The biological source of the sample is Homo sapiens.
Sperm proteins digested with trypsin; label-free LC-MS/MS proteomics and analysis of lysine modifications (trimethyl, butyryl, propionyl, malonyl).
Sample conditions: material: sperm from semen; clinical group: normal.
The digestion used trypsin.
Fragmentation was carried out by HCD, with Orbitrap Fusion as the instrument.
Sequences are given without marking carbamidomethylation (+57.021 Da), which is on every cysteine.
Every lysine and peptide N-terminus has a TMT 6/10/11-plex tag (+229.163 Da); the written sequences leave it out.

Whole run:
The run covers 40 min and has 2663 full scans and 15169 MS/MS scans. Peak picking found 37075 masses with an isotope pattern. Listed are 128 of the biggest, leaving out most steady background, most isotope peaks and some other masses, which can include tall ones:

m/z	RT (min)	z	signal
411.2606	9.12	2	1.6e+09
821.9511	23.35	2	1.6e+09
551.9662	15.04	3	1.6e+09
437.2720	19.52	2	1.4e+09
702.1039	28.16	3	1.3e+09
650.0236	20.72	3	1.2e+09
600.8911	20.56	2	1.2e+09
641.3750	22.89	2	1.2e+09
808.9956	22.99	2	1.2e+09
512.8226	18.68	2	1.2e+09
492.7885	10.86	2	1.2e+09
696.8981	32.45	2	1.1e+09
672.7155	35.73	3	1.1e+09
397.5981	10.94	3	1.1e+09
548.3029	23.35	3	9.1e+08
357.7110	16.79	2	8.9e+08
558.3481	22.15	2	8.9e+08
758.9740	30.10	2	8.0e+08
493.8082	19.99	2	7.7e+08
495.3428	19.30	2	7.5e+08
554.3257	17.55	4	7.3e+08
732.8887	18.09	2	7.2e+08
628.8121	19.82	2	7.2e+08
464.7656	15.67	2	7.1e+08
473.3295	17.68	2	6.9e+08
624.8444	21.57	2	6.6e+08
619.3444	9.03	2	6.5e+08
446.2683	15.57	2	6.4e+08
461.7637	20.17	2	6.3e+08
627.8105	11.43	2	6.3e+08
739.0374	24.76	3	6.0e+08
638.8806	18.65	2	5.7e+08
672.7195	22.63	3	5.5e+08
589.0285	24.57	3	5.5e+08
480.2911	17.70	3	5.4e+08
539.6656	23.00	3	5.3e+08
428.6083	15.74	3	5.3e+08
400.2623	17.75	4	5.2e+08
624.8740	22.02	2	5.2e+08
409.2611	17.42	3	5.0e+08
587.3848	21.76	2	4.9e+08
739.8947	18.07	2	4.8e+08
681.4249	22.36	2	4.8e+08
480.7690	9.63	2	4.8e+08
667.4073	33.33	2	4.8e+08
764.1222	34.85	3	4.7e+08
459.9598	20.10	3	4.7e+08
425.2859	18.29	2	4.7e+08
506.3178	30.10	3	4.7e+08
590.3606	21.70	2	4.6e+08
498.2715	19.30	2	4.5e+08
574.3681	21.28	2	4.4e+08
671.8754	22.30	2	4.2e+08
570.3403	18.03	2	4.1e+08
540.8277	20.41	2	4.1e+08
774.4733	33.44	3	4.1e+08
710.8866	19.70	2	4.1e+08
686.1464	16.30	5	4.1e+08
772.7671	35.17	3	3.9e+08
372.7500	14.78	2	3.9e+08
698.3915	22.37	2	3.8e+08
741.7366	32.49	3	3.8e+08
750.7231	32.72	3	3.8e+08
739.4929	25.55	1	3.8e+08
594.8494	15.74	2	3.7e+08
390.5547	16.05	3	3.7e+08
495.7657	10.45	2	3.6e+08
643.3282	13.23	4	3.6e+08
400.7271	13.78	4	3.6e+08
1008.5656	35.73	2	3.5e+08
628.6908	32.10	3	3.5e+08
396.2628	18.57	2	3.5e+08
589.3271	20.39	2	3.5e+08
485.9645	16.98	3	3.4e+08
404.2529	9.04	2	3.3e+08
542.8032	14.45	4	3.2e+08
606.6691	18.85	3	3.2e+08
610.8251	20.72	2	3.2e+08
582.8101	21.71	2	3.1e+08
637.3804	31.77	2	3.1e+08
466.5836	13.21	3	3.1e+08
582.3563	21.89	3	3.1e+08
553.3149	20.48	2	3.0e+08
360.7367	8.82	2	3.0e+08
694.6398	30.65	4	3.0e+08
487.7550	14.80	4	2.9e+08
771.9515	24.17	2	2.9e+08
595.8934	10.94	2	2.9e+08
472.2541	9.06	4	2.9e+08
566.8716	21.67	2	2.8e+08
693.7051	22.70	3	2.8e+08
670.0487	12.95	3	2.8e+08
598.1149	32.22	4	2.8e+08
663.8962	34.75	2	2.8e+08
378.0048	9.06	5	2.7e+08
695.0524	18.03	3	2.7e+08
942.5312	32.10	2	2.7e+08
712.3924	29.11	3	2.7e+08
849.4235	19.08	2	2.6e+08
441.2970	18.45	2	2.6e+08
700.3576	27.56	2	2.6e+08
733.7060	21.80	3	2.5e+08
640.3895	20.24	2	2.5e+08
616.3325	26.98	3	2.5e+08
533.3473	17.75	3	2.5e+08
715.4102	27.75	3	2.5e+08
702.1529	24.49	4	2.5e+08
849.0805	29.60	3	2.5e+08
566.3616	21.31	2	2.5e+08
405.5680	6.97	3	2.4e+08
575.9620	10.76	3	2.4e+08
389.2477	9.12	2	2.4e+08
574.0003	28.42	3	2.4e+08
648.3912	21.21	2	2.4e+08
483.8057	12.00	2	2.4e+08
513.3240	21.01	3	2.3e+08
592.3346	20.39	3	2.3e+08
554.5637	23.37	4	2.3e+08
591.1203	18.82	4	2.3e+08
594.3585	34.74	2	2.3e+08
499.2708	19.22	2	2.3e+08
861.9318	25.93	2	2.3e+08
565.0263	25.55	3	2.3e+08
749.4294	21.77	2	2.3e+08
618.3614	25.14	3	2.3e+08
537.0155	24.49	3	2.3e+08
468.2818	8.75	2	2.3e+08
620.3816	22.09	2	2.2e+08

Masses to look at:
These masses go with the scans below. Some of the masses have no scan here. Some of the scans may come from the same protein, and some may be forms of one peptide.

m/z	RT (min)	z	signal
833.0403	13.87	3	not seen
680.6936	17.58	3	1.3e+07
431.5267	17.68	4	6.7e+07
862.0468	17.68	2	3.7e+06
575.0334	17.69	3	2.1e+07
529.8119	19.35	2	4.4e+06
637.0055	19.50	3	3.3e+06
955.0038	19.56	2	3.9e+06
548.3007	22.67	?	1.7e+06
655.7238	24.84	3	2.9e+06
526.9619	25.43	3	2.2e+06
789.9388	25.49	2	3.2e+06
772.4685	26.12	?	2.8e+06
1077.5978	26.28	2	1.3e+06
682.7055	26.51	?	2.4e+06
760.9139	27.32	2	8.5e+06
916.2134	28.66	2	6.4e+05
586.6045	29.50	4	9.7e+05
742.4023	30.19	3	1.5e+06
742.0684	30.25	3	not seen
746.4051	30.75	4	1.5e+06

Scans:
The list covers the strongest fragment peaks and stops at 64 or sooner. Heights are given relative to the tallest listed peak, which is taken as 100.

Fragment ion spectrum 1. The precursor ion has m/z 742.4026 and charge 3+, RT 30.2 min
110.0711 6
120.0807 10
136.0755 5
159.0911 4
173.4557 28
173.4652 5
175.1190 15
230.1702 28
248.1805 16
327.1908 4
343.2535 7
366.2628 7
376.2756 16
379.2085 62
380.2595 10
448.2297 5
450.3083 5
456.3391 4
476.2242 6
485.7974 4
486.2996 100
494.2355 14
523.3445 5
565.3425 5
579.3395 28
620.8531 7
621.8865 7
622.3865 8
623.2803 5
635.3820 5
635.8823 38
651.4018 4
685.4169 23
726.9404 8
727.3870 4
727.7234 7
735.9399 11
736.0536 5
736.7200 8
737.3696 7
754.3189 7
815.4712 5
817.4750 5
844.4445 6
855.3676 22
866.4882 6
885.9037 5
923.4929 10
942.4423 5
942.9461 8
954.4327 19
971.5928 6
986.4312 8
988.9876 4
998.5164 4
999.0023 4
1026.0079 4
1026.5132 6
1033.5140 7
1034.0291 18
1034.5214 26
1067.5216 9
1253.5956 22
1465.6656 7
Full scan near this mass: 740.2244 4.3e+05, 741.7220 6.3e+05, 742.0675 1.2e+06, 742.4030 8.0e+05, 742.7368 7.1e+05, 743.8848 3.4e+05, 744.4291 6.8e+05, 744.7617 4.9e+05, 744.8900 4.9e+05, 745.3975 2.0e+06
Fragment annotation:
ion	m/z
y1+	175.1190
y3+	379.2085
y4+	494.2355
y5+	623.2803
y6+	754.3189
y7+	855.3676
y8+	954.4327
y9+	1067.5216
y10+	1253.5956
y12+	1465.6656
b3++	380.2595
b5+	971.5928
b5++	486.2996
b6++	579.3395
b7++	635.8823
b8++	685.4169
b9++	735.9399
b12++	923.4929
y4-H2O+	476.2242
b9-H2O++	726.9404
Imm-F	120.0807
Imm-W	159.0911
cleaved tag	230.1702
Sequence: AKTPDWLVTMEN(deam)GFR selected as M+1
ID confidence: 0.90
Runners-up: n/a

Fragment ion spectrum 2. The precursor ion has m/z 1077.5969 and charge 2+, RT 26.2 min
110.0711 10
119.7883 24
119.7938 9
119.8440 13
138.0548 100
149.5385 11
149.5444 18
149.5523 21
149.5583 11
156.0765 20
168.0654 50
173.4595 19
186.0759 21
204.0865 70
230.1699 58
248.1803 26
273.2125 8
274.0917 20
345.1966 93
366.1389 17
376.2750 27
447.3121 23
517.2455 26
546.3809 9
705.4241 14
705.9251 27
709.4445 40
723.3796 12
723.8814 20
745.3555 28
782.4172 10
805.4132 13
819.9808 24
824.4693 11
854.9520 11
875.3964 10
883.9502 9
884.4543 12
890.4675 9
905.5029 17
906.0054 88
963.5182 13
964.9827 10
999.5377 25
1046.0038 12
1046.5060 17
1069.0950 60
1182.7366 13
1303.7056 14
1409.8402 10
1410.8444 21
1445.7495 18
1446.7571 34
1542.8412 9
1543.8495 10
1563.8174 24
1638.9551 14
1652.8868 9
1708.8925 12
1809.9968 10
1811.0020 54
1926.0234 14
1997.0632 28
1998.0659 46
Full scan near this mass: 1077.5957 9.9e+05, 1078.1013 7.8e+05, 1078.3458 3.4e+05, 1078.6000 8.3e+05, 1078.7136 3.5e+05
Fragment annotation:
ion	m/z
y1+	376.2750
y2+	447.3121
y3+	546.3809
y4+	709.4445
y5+	824.4693
y8+	1409.8402
y8++	705.4241
y12+	1809.9968
y12++	905.5029
b1+	345.1966
b3+	517.2455
b5+	745.3555
b9+	1445.7495
b9++	723.3796
cleaved tag	230.1699
b9++ iso1	723.8814
Sequence: N(deam)GDLDEVKDYVAK
ID confidence: 0.99
Runners-up: n/a

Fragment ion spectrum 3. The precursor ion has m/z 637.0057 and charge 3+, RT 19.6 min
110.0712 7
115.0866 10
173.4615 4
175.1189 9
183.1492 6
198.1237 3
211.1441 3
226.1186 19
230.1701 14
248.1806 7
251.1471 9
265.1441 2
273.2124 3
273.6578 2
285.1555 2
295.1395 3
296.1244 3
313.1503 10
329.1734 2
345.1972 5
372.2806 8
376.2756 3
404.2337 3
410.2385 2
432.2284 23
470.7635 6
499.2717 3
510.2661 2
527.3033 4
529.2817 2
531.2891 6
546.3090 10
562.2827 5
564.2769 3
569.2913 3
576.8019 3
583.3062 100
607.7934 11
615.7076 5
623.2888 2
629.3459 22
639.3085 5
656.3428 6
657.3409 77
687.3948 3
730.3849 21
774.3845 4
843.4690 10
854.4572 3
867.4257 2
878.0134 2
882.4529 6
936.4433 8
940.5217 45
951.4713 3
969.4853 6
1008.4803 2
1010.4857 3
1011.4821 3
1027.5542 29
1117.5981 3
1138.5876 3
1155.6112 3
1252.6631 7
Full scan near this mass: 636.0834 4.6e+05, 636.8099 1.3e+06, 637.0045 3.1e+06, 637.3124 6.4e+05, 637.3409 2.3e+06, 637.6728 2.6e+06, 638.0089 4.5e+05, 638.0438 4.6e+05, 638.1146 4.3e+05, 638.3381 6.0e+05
Fragment annotation:
ion	m/z
y1+	175.1189
y4+	531.2891
y6+	730.3849
y7+	843.4690
y8+	940.5217
y8++	470.7635
y9+	1027.5542
y10+	1155.6112
y11+	1252.6631
b1+	345.1972
b2+	432.2284
b3+	529.2817
b4+	657.3409
b6+	882.4529
b7+	969.4853
y10-NH3+	1138.5876
b7-H2O+	951.4713
a2+	404.2337
a4+	629.3459
a6+	854.4572
int(PL-CO)	183.1492
int(PQ-CO)	198.1237
int(PL)	211.1441
int(PQ)	226.1186
int(SPQ-H2O)	295.1395
int(SPQ)	313.1503
int(PLAQ)	410.2385
cleaved tag	230.1701
Sequence: DSPQPQSPLAQVQER
ID confidence: 0.99
Runners-up: n/a

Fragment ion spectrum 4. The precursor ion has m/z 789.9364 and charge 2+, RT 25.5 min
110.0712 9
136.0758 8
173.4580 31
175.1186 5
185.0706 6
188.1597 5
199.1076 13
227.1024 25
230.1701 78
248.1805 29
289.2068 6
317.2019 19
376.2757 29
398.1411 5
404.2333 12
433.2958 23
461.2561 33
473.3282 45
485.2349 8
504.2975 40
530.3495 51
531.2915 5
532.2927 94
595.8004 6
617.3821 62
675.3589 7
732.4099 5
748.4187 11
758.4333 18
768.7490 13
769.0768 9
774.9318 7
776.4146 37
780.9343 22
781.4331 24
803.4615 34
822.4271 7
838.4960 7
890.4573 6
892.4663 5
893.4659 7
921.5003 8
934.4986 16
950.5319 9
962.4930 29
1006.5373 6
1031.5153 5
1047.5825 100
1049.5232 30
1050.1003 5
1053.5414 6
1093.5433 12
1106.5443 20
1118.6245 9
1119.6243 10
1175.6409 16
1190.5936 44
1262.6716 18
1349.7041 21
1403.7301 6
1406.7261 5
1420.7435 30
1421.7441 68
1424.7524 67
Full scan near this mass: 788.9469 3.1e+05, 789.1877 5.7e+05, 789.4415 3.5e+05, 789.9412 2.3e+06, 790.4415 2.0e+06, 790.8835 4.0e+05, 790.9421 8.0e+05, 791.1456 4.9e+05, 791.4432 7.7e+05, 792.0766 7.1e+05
Fragment annotation:
ion	m/z
y1+	376.2757
y2+	473.3282
y3+	530.3495
y4+	617.3821
y5+	803.4615
y6+	950.5319
y7+	1047.5825
y8+	1118.6245
y9+	1175.6409
y10+	1262.6716
b1+	317.2019
b2+	404.2333
b3+	461.2561
b4+	532.2927
b6+	776.4146
b7+	962.4930
b8+	1049.5232
b9+	1106.5443
b8-H2O+	1031.5153
a1+	289.2068
a4+	504.2975
a6+	748.4187
a7+	934.4986
parent-H2O++	780.9343
cleaved tag	230.1701
parent-H2O++ iso1	781.4331
y8+ iso1	1119.6243
Sequence: SSGAPFWSGPK
ID confidence: 0.99
Runners-up: n/a

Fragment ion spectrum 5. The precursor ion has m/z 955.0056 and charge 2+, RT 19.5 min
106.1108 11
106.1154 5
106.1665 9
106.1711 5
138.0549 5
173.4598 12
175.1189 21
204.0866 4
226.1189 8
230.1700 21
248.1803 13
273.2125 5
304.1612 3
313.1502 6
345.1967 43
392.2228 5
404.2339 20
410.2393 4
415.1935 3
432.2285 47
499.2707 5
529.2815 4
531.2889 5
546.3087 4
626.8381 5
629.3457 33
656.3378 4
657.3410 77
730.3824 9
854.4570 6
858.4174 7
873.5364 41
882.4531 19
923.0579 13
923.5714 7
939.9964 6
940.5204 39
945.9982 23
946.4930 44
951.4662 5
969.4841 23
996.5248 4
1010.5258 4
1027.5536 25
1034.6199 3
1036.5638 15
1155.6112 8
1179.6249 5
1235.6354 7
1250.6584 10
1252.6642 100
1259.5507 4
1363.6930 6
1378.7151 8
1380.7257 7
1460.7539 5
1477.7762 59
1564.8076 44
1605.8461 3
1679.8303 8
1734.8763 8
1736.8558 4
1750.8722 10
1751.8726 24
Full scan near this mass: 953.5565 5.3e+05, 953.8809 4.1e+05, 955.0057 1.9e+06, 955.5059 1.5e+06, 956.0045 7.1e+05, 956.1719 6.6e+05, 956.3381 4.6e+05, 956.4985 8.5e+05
Same neutral mass as scan 3, in a different charge state and at about the same time. Shared peaks include that scan's b7+, y1+, y4+, y6+, y8+, y9+, y10+ and y11+.
Fragment annotation:
ion	m/z
y1+	175.1189
y2+	304.1612
y4+	531.2889
y6+	730.3824
y8+	940.5204
y9+	1027.5536
y10+	1155.6112
y11+	1252.6642
y11++	626.8381
y12+	1380.7257
y14+	1564.8076
b1+	345.1967
b2+	432.2285
b3+	529.2815
b4+	657.3410
b6+	882.4531
b7+	969.4841
b9+	1179.6249
b10+	1250.6584
b11+	1378.7151
b12+	1477.7762
b13+	1605.8461
b14+	1734.8763
y3-NH3+	415.1935
y9-NH3+	1010.5258
y11-NH3+	1235.6354
y12-NH3+	1363.6930
b7-H2O+	951.4662
b12-NH3+	1460.7539
a2+	404.2339
a4+	629.3457
a6+	854.4570
parent-H2O++	945.9982
parent-NH3++	946.4930
int(PQ)	226.1189
int(SPQ)	313.1502
int(PLAQ)	410.2393
cleaved tag	230.1700
Sequence: DSPQPQSPLAQVQER
ID confidence: 0.99
Runners-up: n/a

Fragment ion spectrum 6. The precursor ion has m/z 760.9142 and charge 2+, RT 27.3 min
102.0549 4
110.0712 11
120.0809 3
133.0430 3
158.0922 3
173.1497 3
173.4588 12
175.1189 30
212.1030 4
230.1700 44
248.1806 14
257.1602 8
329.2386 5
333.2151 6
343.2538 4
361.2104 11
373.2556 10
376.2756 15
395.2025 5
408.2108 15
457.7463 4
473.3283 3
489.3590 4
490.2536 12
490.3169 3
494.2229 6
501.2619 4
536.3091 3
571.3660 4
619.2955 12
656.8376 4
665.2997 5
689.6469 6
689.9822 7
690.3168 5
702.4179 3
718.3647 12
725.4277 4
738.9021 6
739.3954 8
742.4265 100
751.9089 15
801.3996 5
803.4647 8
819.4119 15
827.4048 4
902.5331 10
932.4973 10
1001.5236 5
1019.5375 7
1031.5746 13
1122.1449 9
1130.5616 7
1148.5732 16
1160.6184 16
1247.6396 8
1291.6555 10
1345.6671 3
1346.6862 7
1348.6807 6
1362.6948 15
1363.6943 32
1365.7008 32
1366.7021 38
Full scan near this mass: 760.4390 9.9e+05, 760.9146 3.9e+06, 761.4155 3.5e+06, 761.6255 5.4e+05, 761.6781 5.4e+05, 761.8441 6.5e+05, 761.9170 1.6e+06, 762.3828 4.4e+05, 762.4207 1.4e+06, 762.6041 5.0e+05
Fragment annotation:
ion	m/z
y1+	175.1189
y3+	373.2556
y6+	702.4179
y7+	803.4647
y8+	902.5331
y9+	1031.5746
y10+	1160.6184
b1+	361.2104
b2+	490.2536
b3+	619.2955
b4+	718.3647
b5+	819.4119
b6+	932.4973
b7+	1019.5375
b8+	1148.5732
b9+	1247.6396
y1-NH3+	158.0922
y2-NH3+	257.1602
b5-H2O+	801.3996
b7-H2O+	1001.5236
b8-H2O+	1130.5616
a1+	333.2151
parent-H2O++	751.9089
Imm-E	102.0549
cleaved tag	230.1700
Sequence: MEEVTLSEVVR
ID confidence: 0.99
Runners-up: n/a

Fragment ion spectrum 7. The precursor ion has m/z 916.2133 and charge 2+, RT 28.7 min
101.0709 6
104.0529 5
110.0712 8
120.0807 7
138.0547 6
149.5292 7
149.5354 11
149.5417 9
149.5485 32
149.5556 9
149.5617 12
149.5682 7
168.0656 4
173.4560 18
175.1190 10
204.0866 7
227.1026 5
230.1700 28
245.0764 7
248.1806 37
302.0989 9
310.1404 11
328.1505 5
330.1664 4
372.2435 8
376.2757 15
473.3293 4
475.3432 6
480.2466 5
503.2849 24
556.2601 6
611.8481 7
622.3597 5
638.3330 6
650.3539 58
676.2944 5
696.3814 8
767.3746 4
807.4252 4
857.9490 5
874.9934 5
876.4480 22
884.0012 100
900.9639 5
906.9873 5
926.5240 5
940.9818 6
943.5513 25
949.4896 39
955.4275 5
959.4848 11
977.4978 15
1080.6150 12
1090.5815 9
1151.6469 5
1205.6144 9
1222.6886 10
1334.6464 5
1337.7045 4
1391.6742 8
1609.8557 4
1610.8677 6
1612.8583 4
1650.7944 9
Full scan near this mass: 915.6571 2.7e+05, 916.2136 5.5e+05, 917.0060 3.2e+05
Fragment annotation: no assignments
Sequence: not identified

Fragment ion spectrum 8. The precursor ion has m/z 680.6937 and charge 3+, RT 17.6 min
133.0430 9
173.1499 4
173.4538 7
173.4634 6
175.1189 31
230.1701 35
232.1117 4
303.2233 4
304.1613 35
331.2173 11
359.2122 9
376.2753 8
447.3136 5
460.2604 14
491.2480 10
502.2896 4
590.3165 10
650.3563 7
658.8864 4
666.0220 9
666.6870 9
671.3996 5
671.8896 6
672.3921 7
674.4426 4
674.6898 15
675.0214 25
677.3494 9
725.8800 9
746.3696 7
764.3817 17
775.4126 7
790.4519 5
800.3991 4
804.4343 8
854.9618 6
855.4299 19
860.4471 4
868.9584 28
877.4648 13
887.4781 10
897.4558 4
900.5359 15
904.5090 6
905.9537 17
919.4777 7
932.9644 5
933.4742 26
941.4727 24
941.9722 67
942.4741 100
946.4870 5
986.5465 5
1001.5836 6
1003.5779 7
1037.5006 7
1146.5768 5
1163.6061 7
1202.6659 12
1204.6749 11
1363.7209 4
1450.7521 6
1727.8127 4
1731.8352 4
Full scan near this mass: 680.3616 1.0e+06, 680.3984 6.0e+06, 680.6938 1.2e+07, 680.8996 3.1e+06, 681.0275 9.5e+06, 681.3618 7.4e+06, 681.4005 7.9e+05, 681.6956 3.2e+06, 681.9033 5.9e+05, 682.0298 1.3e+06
Fragment annotation:
ion	m/z
y1+	175.1189
y2+	304.1613
y5+	904.5090
y6+	1003.5779
y6++	502.2896
y7+	1163.6061
y9+	1363.7209
y10+	1450.7521
y10++	725.8800
y11++	775.4126
y12++	855.4299
b1+	331.2173
b2+	491.2480
b3+	590.3165
b4+	677.3494
b5+	764.3817
b6+	877.4648
b7+	1037.5006
b10++	804.4343
b11++	868.9584
b12++	933.4742
y5-NH3+	887.4781
y6-NH3+	986.5465
y7-NH3+	1146.5768
b5-H2O+	746.3696
b11-NH3++	860.4471
a1+	303.2233
parent-H2O+++	674.6898
parent-NH3+++	675.0214
Imm-C(cam)	133.0430
cleaved tag	230.1701
Sequence: TCVSSLCVNKEER
ID confidence: 0.99
Runners-up: n/a
Likely interfering peptide: ETPENLAK, 2+, precursor 680.40. Ions: y1+ 376.2753, y2+ 447.3136, b2+ 460.2604, y4+ 674.4426, b5+ 800.3991, y6+ 900.5359, y7+ 1001.5836

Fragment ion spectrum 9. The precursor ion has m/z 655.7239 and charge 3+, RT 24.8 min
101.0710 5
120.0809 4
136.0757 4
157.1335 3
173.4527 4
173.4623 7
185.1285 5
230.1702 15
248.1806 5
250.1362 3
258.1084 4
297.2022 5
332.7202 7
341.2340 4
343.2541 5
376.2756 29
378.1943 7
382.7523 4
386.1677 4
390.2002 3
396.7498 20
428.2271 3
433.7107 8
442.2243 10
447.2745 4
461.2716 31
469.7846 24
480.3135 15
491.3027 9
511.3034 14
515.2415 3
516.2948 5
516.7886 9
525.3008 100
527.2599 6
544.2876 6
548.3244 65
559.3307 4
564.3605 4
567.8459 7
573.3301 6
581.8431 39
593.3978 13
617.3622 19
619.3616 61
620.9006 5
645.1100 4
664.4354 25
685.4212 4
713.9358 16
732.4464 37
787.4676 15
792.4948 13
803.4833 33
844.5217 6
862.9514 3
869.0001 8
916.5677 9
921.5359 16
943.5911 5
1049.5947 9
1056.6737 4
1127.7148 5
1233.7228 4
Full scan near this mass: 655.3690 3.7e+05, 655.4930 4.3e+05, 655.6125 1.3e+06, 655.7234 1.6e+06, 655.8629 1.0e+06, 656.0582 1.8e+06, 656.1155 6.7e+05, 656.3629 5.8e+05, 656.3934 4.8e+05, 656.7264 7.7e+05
Fragment annotation:
ion	m/z
y1+	376.2756
y2+	491.3027
y3+	548.3244
y4+	619.3616
y5+	732.4464
y6+	803.4833
y7+	916.5677
b1+	343.2541
b2+	480.3135
b3+	593.3978
b3++	297.2022
b4+	664.4354
b4++	332.7202
b5+	792.4948
b5++	396.7498
b6+	921.5359
b6++	461.2716
b7+	1049.5947
b7++	525.3008
b8++	581.8431
b9+	1233.7228
b9++	617.3622
b7-H2O++	516.2948
b7-NH3++	516.7886
b8-NH3++	573.3301
int(LA-CO)	157.1335
int(LA)	185.1285
int(QE)	258.1084
int(QEQ)	386.1677
Imm-Q	101.0710
cleaved tag	230.1702
Sequence: LHLAQEQLALAGDK
ID confidence: 0.99
Runners-up: n/a

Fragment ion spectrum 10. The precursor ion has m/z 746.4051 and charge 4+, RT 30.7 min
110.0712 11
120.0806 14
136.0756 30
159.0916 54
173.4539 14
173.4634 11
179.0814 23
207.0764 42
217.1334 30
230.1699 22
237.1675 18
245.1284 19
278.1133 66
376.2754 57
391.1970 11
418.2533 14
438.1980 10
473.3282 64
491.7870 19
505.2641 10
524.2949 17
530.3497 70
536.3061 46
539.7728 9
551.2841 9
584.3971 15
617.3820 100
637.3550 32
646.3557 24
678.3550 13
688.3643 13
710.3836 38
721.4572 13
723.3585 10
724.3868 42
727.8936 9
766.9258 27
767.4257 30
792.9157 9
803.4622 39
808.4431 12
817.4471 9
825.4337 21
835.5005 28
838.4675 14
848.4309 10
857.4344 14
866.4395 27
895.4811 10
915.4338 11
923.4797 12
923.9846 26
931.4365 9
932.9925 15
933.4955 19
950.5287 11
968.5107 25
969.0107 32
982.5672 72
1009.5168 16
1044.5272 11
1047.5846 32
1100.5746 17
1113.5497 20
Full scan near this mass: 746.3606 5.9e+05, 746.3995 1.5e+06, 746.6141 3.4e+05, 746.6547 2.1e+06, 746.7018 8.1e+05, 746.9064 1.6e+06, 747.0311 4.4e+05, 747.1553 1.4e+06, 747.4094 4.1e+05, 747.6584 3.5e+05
Against scan 4, the neutral mass is about 1403.73 Da heavier. Shared peaks include scan 4's y1+, y2+, y3+, y4+, y5+, y6+ and y7+.
Fragment annotation:
ion	m/z
y1+	376.2754
y2+	473.3282
y2++	237.1675
y3+	530.3497
y4+	617.3820
y5+	803.4622
y6+	950.5287
y7+	1047.5846
y7++	524.2949
b3+	584.3971
b4+	721.4572
b5+	835.5005
b5++	418.2533
b6+	982.5672
b6++	491.7870
b9++	646.3557
b10++	710.3836
b11++	766.9258
b12++	817.4471
b15++	932.9925
b16++	968.5107
y6-NH3+	933.4955
b12-H2O++	808.4431
b14-H2O++	895.4811
b15-H2O++	923.9846
int(FP-CO)	217.1334
int(FP)	245.1284
int(PPDQ)	438.1980
int(PPDQL)	551.2841
Imm-H	110.0712
Imm-F	120.0806
Imm-W	159.0916
cleaved tag	230.1699
b11++ iso1	767.4257
b16++ iso1	969.0107
Sequence: QLLHNFPPDQLTSSGAPFWSGPK
ID confidence: 0.99
Runners-up: n/a

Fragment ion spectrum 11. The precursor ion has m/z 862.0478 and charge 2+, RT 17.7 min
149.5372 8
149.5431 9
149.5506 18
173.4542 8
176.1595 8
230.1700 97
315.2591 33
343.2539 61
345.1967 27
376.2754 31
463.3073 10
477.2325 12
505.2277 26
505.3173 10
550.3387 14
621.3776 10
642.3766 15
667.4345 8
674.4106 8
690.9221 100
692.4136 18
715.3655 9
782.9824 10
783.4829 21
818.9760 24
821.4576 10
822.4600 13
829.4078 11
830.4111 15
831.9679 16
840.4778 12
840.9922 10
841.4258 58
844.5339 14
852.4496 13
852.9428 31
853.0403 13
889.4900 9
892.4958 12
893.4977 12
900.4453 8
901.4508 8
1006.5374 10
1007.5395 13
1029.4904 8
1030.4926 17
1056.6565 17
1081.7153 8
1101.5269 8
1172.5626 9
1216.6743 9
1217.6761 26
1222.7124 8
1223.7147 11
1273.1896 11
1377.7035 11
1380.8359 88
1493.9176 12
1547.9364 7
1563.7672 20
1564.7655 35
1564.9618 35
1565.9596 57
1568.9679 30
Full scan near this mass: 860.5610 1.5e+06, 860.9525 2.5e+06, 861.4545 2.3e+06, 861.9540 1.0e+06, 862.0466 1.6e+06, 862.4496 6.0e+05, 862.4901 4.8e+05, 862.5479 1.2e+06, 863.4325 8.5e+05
Fragment annotation:
ion	m/z
y1+	376.2754
y2+	505.3173
y3+	642.3766
y5+	1056.6565
y8+	1380.8359
y8++	690.9221
b1+	343.2539
b4+	667.4345
b6+	1081.7153
b8++	674.4106
a1+	315.2591
parent-H2O++	853.0403
cleaved tag	230.1700
Sequence: LPNLGKHEK
ID confidence: 0.99
Runners-up: n/a
Likely interfering peptide: DCPLNAEAASSK, 2+, precursor 860.95. Ions: y2+ 463.3073, b2+ 505.2277, y3+ 550.3387, y4+ 621.3776, y5+ 692.4136, b4+ 715.3655, y6+ 821.4576, b5+ 829.4078, y7+ 892.4958, b6+ 900.4453, y8+ 1006.5374, b7+ 1029.4904, y10+ 1216.6743

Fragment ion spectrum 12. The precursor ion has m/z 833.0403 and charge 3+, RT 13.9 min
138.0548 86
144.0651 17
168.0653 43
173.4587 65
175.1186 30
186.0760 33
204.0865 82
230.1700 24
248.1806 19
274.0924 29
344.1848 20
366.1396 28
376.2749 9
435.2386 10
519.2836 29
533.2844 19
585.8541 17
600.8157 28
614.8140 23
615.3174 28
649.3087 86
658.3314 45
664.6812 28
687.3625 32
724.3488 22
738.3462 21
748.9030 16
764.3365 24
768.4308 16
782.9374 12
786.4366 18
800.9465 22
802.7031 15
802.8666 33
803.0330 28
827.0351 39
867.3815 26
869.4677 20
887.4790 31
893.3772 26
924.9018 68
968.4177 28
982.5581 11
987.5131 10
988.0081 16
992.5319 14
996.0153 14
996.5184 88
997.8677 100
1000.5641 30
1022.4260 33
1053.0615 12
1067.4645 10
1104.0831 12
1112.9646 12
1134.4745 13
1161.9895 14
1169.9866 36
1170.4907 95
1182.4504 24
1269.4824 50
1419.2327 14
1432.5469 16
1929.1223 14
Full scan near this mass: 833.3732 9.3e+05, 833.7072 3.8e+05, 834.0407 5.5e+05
Fragment annotation:
ion	m/z
y1+	175.1186
y5+	649.3087
y6+	764.3365
y7+	893.3772
y8+	1022.4260
y9+	1182.4504
y10+	1269.4824
y11+	1432.5469
b5++	533.2844
b6++	614.8140
b7++	658.3314
b8++	738.3462
b9++	802.8666
b10++	867.3815
b11++	924.9018
b12++	968.4177
b15++	1161.9895
parent-H2O+++	827.0351
cleaved tag	230.1700
b6++ iso1	615.3174
Sequence: KTGCCYSCEEDSCQVR
ID confidence: 0.99
Runners-up: n/a

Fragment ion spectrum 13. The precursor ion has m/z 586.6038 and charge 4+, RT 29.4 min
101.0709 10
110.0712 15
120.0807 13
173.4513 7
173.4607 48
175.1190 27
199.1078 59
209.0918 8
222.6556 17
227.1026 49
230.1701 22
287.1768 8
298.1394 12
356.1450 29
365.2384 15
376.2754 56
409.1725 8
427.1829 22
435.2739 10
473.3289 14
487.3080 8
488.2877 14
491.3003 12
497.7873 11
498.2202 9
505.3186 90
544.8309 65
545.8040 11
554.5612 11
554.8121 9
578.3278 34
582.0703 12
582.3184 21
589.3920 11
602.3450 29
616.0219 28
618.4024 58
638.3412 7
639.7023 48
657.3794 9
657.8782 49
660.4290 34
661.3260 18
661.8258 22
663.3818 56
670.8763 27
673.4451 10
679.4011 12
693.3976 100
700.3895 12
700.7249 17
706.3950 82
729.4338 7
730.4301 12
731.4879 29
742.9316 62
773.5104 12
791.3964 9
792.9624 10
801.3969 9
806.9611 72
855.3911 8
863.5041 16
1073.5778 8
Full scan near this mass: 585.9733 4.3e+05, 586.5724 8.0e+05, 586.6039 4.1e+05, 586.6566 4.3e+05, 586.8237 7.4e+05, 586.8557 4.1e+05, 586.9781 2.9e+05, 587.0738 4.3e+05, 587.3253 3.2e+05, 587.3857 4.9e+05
Fragment annotation:
ion	m/z
y1+	376.2754
y2+	505.3186
y3+	618.4024
y4+	731.4879
b4++	488.2877
b5++	544.8309
b7++	657.8782
b8++	693.3976
b9++	742.9316
b10++	806.9611
b11++	863.5041
y2-H2O+	487.3080
int(PEA)	298.1394
Imm-Q	101.0709
cleaved tag	230.1701
Sequence: EMQKLPEAVQLIEK
ID confidence: 0.99
Runners-up: n/a

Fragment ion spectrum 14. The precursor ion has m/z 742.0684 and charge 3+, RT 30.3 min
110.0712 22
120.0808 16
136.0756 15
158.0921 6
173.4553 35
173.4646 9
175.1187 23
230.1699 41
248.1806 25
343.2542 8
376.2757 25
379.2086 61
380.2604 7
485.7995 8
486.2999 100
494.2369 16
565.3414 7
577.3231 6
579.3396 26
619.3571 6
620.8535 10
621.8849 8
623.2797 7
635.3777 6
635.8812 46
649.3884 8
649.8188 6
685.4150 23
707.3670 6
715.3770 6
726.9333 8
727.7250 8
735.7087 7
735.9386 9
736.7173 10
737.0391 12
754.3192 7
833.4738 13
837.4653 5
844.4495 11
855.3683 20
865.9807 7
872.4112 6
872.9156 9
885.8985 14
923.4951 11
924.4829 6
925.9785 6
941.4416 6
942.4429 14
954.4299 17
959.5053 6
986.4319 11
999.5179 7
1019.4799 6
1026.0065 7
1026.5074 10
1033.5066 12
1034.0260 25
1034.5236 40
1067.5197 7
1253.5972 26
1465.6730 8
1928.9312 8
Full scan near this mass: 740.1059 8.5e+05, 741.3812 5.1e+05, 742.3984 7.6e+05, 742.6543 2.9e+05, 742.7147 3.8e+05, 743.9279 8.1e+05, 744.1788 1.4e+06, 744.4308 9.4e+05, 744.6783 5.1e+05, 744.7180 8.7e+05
Fragment annotation:
ion	m/z
y1+	175.1187
y3+	379.2086
y4+	494.2369
y5+	623.2797
y6+	754.3192
y7+	855.3683
y8+	954.4299
y9+	1067.5197
y10+	1253.5972
y12+	1465.6730
b3++	380.2604
b5++	486.2999
b6++	579.3396
b7++	635.8812
b8++	685.4150
b9++	735.9386
b11++	865.9807
b12++	923.4951
y1-NH3+	158.0921
b9-H2O++	726.9333
Imm-F	120.0808
cleaved tag	230.1699
Sequence: AKTPDWLVTMEN(deam)GFR
ID confidence: 0.99
Runners-up: n/a

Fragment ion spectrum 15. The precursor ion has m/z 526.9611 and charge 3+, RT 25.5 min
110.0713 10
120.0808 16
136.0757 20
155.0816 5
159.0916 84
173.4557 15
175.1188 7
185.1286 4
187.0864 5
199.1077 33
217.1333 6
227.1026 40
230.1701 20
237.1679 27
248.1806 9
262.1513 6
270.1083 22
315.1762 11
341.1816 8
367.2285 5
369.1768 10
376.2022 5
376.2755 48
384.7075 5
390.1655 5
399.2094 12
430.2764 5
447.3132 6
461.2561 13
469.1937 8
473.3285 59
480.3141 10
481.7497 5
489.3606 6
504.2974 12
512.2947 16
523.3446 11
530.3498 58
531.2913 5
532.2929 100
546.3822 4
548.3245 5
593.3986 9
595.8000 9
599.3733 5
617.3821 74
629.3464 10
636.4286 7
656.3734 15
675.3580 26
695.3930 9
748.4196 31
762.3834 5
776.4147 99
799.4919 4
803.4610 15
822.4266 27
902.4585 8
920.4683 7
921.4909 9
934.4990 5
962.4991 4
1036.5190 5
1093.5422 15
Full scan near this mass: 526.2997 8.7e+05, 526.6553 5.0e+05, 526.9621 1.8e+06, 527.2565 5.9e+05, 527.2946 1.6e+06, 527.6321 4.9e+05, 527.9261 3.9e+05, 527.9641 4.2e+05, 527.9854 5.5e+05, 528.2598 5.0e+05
Same neutral mass as scan 4, in a different charge state and at about the same time. The peaks in common include that scan's b4+, b6+, b7+, y1+, y2+, y3+, y4+ and y5+.
Fragment annotation:
ion	m/z
y1+	376.2755
y2+	473.3285
y2++	237.1679
y3+	530.3498
y4+	617.3821
y5+	803.4610
b3+	461.2561
b4+	532.2929
b5+	629.3464
b6+	776.4147
b7+	962.4991
y4-H2O+	599.3733
a4+	504.2974
a6+	748.4196
a7+	934.4990
int(GP)	155.0816
Imm-F	120.0808
Imm-W	159.0916
cleaved tag	230.1701
Sequence: SSGAPFWSGPK
ID confidence: 0.99
Runners-up: n/a

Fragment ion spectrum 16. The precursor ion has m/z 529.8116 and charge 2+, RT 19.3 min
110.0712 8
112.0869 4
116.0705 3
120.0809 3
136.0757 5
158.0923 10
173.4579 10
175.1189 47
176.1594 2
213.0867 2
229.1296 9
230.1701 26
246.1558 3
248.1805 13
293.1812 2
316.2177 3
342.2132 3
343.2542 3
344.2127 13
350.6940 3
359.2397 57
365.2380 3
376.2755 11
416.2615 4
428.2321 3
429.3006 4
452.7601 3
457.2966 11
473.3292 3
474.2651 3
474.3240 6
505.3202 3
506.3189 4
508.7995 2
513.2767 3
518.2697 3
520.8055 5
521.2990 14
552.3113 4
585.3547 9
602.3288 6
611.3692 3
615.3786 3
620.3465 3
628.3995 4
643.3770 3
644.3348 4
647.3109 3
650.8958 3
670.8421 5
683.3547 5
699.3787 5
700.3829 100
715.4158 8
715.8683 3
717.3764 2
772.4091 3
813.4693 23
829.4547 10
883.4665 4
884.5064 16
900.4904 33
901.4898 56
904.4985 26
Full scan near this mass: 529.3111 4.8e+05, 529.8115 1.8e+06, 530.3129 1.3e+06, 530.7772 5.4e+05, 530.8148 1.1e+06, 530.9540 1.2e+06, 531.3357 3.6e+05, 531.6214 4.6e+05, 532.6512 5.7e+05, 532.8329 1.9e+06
Fragment annotation:
ion	m/z
y1+	175.1189
y2+	246.1558
y3+	359.2397
y4+	474.2651
y5+	602.3288
y6+	715.4158
b1+	344.2127
b2+	457.2966
b3+	585.3547
b4+	700.3829
b5+	813.4693
b6+	884.5064
y1-NH3+	158.0923
y2-NH3+	229.1296
y3-NH3+	342.2132
b4-NH3+	683.3547
a1+	316.2177
a2+	429.3006
parent-H2O++	520.8055
parent-NH3++	521.2990
Imm-R-NH3	112.0869
cleaved tag	230.1701
Sequence: NLQDLAR
ID confidence: 0.99
Runners-up: n/a

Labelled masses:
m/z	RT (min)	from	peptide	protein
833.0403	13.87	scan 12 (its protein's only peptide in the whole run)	KTGCCYSCEEDSCQVR	MUC5B (rests on one peptide)
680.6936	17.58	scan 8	TCVSSLCVNKEER	FAM170A
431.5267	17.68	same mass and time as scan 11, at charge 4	LPNLGKHEK	CKB
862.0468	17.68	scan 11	LPNLGKHEK	CKB
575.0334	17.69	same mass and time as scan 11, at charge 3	LPNLGKHEK	CKB
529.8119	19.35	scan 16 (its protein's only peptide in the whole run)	NLQDLAR	PCMTD1 (rests on one peptide)
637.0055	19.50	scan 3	DSPQPQSPLAQVQER	FAM170A
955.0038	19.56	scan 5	DSPQPQSPLAQVQER	FAM170A
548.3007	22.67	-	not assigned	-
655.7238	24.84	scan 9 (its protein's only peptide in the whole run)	LHLAQEQLALAGDK	PMFBP1 (rests on one peptide)
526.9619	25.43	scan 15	SSGAPFWSGPK	UBA1
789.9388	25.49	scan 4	SSGAPFWSGPK	UBA1
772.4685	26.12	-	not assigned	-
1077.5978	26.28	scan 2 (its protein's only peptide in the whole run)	N(deam)GDLDEVKDYVAK	MTPN (rests on one peptide)
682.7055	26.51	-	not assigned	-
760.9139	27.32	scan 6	MEEVTLSEVVR	FAM170A
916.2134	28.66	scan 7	not assigned	-
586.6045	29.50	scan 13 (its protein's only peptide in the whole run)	EMQKLPEAVQLIEK	NAPG (rests on one peptide)
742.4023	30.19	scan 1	AKTPDWLVTMEN(deam)GFR selected as M+1	FAM170A
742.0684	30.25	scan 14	AKTPDWLVTMEN(deam)GFR	FAM170A
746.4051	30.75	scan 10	QLLHNFPPDQLTSSGAPFWSGPK	UBA1

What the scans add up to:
- Scans 1, 3, 5, 6, 8 and 14: 4 peptides of Protein FAM170A (FAM170A, A1A519). These scans cover residues 78-92, 112-124, 158-168 and 215-229 of its 330 residues.
- Scans 4, 10 and 15: 2 peptides of Ubiquitin-like modifier-activating enzyme 1 (UBA1, P22314). These scans cover residues 724-746 of its 1058 residues.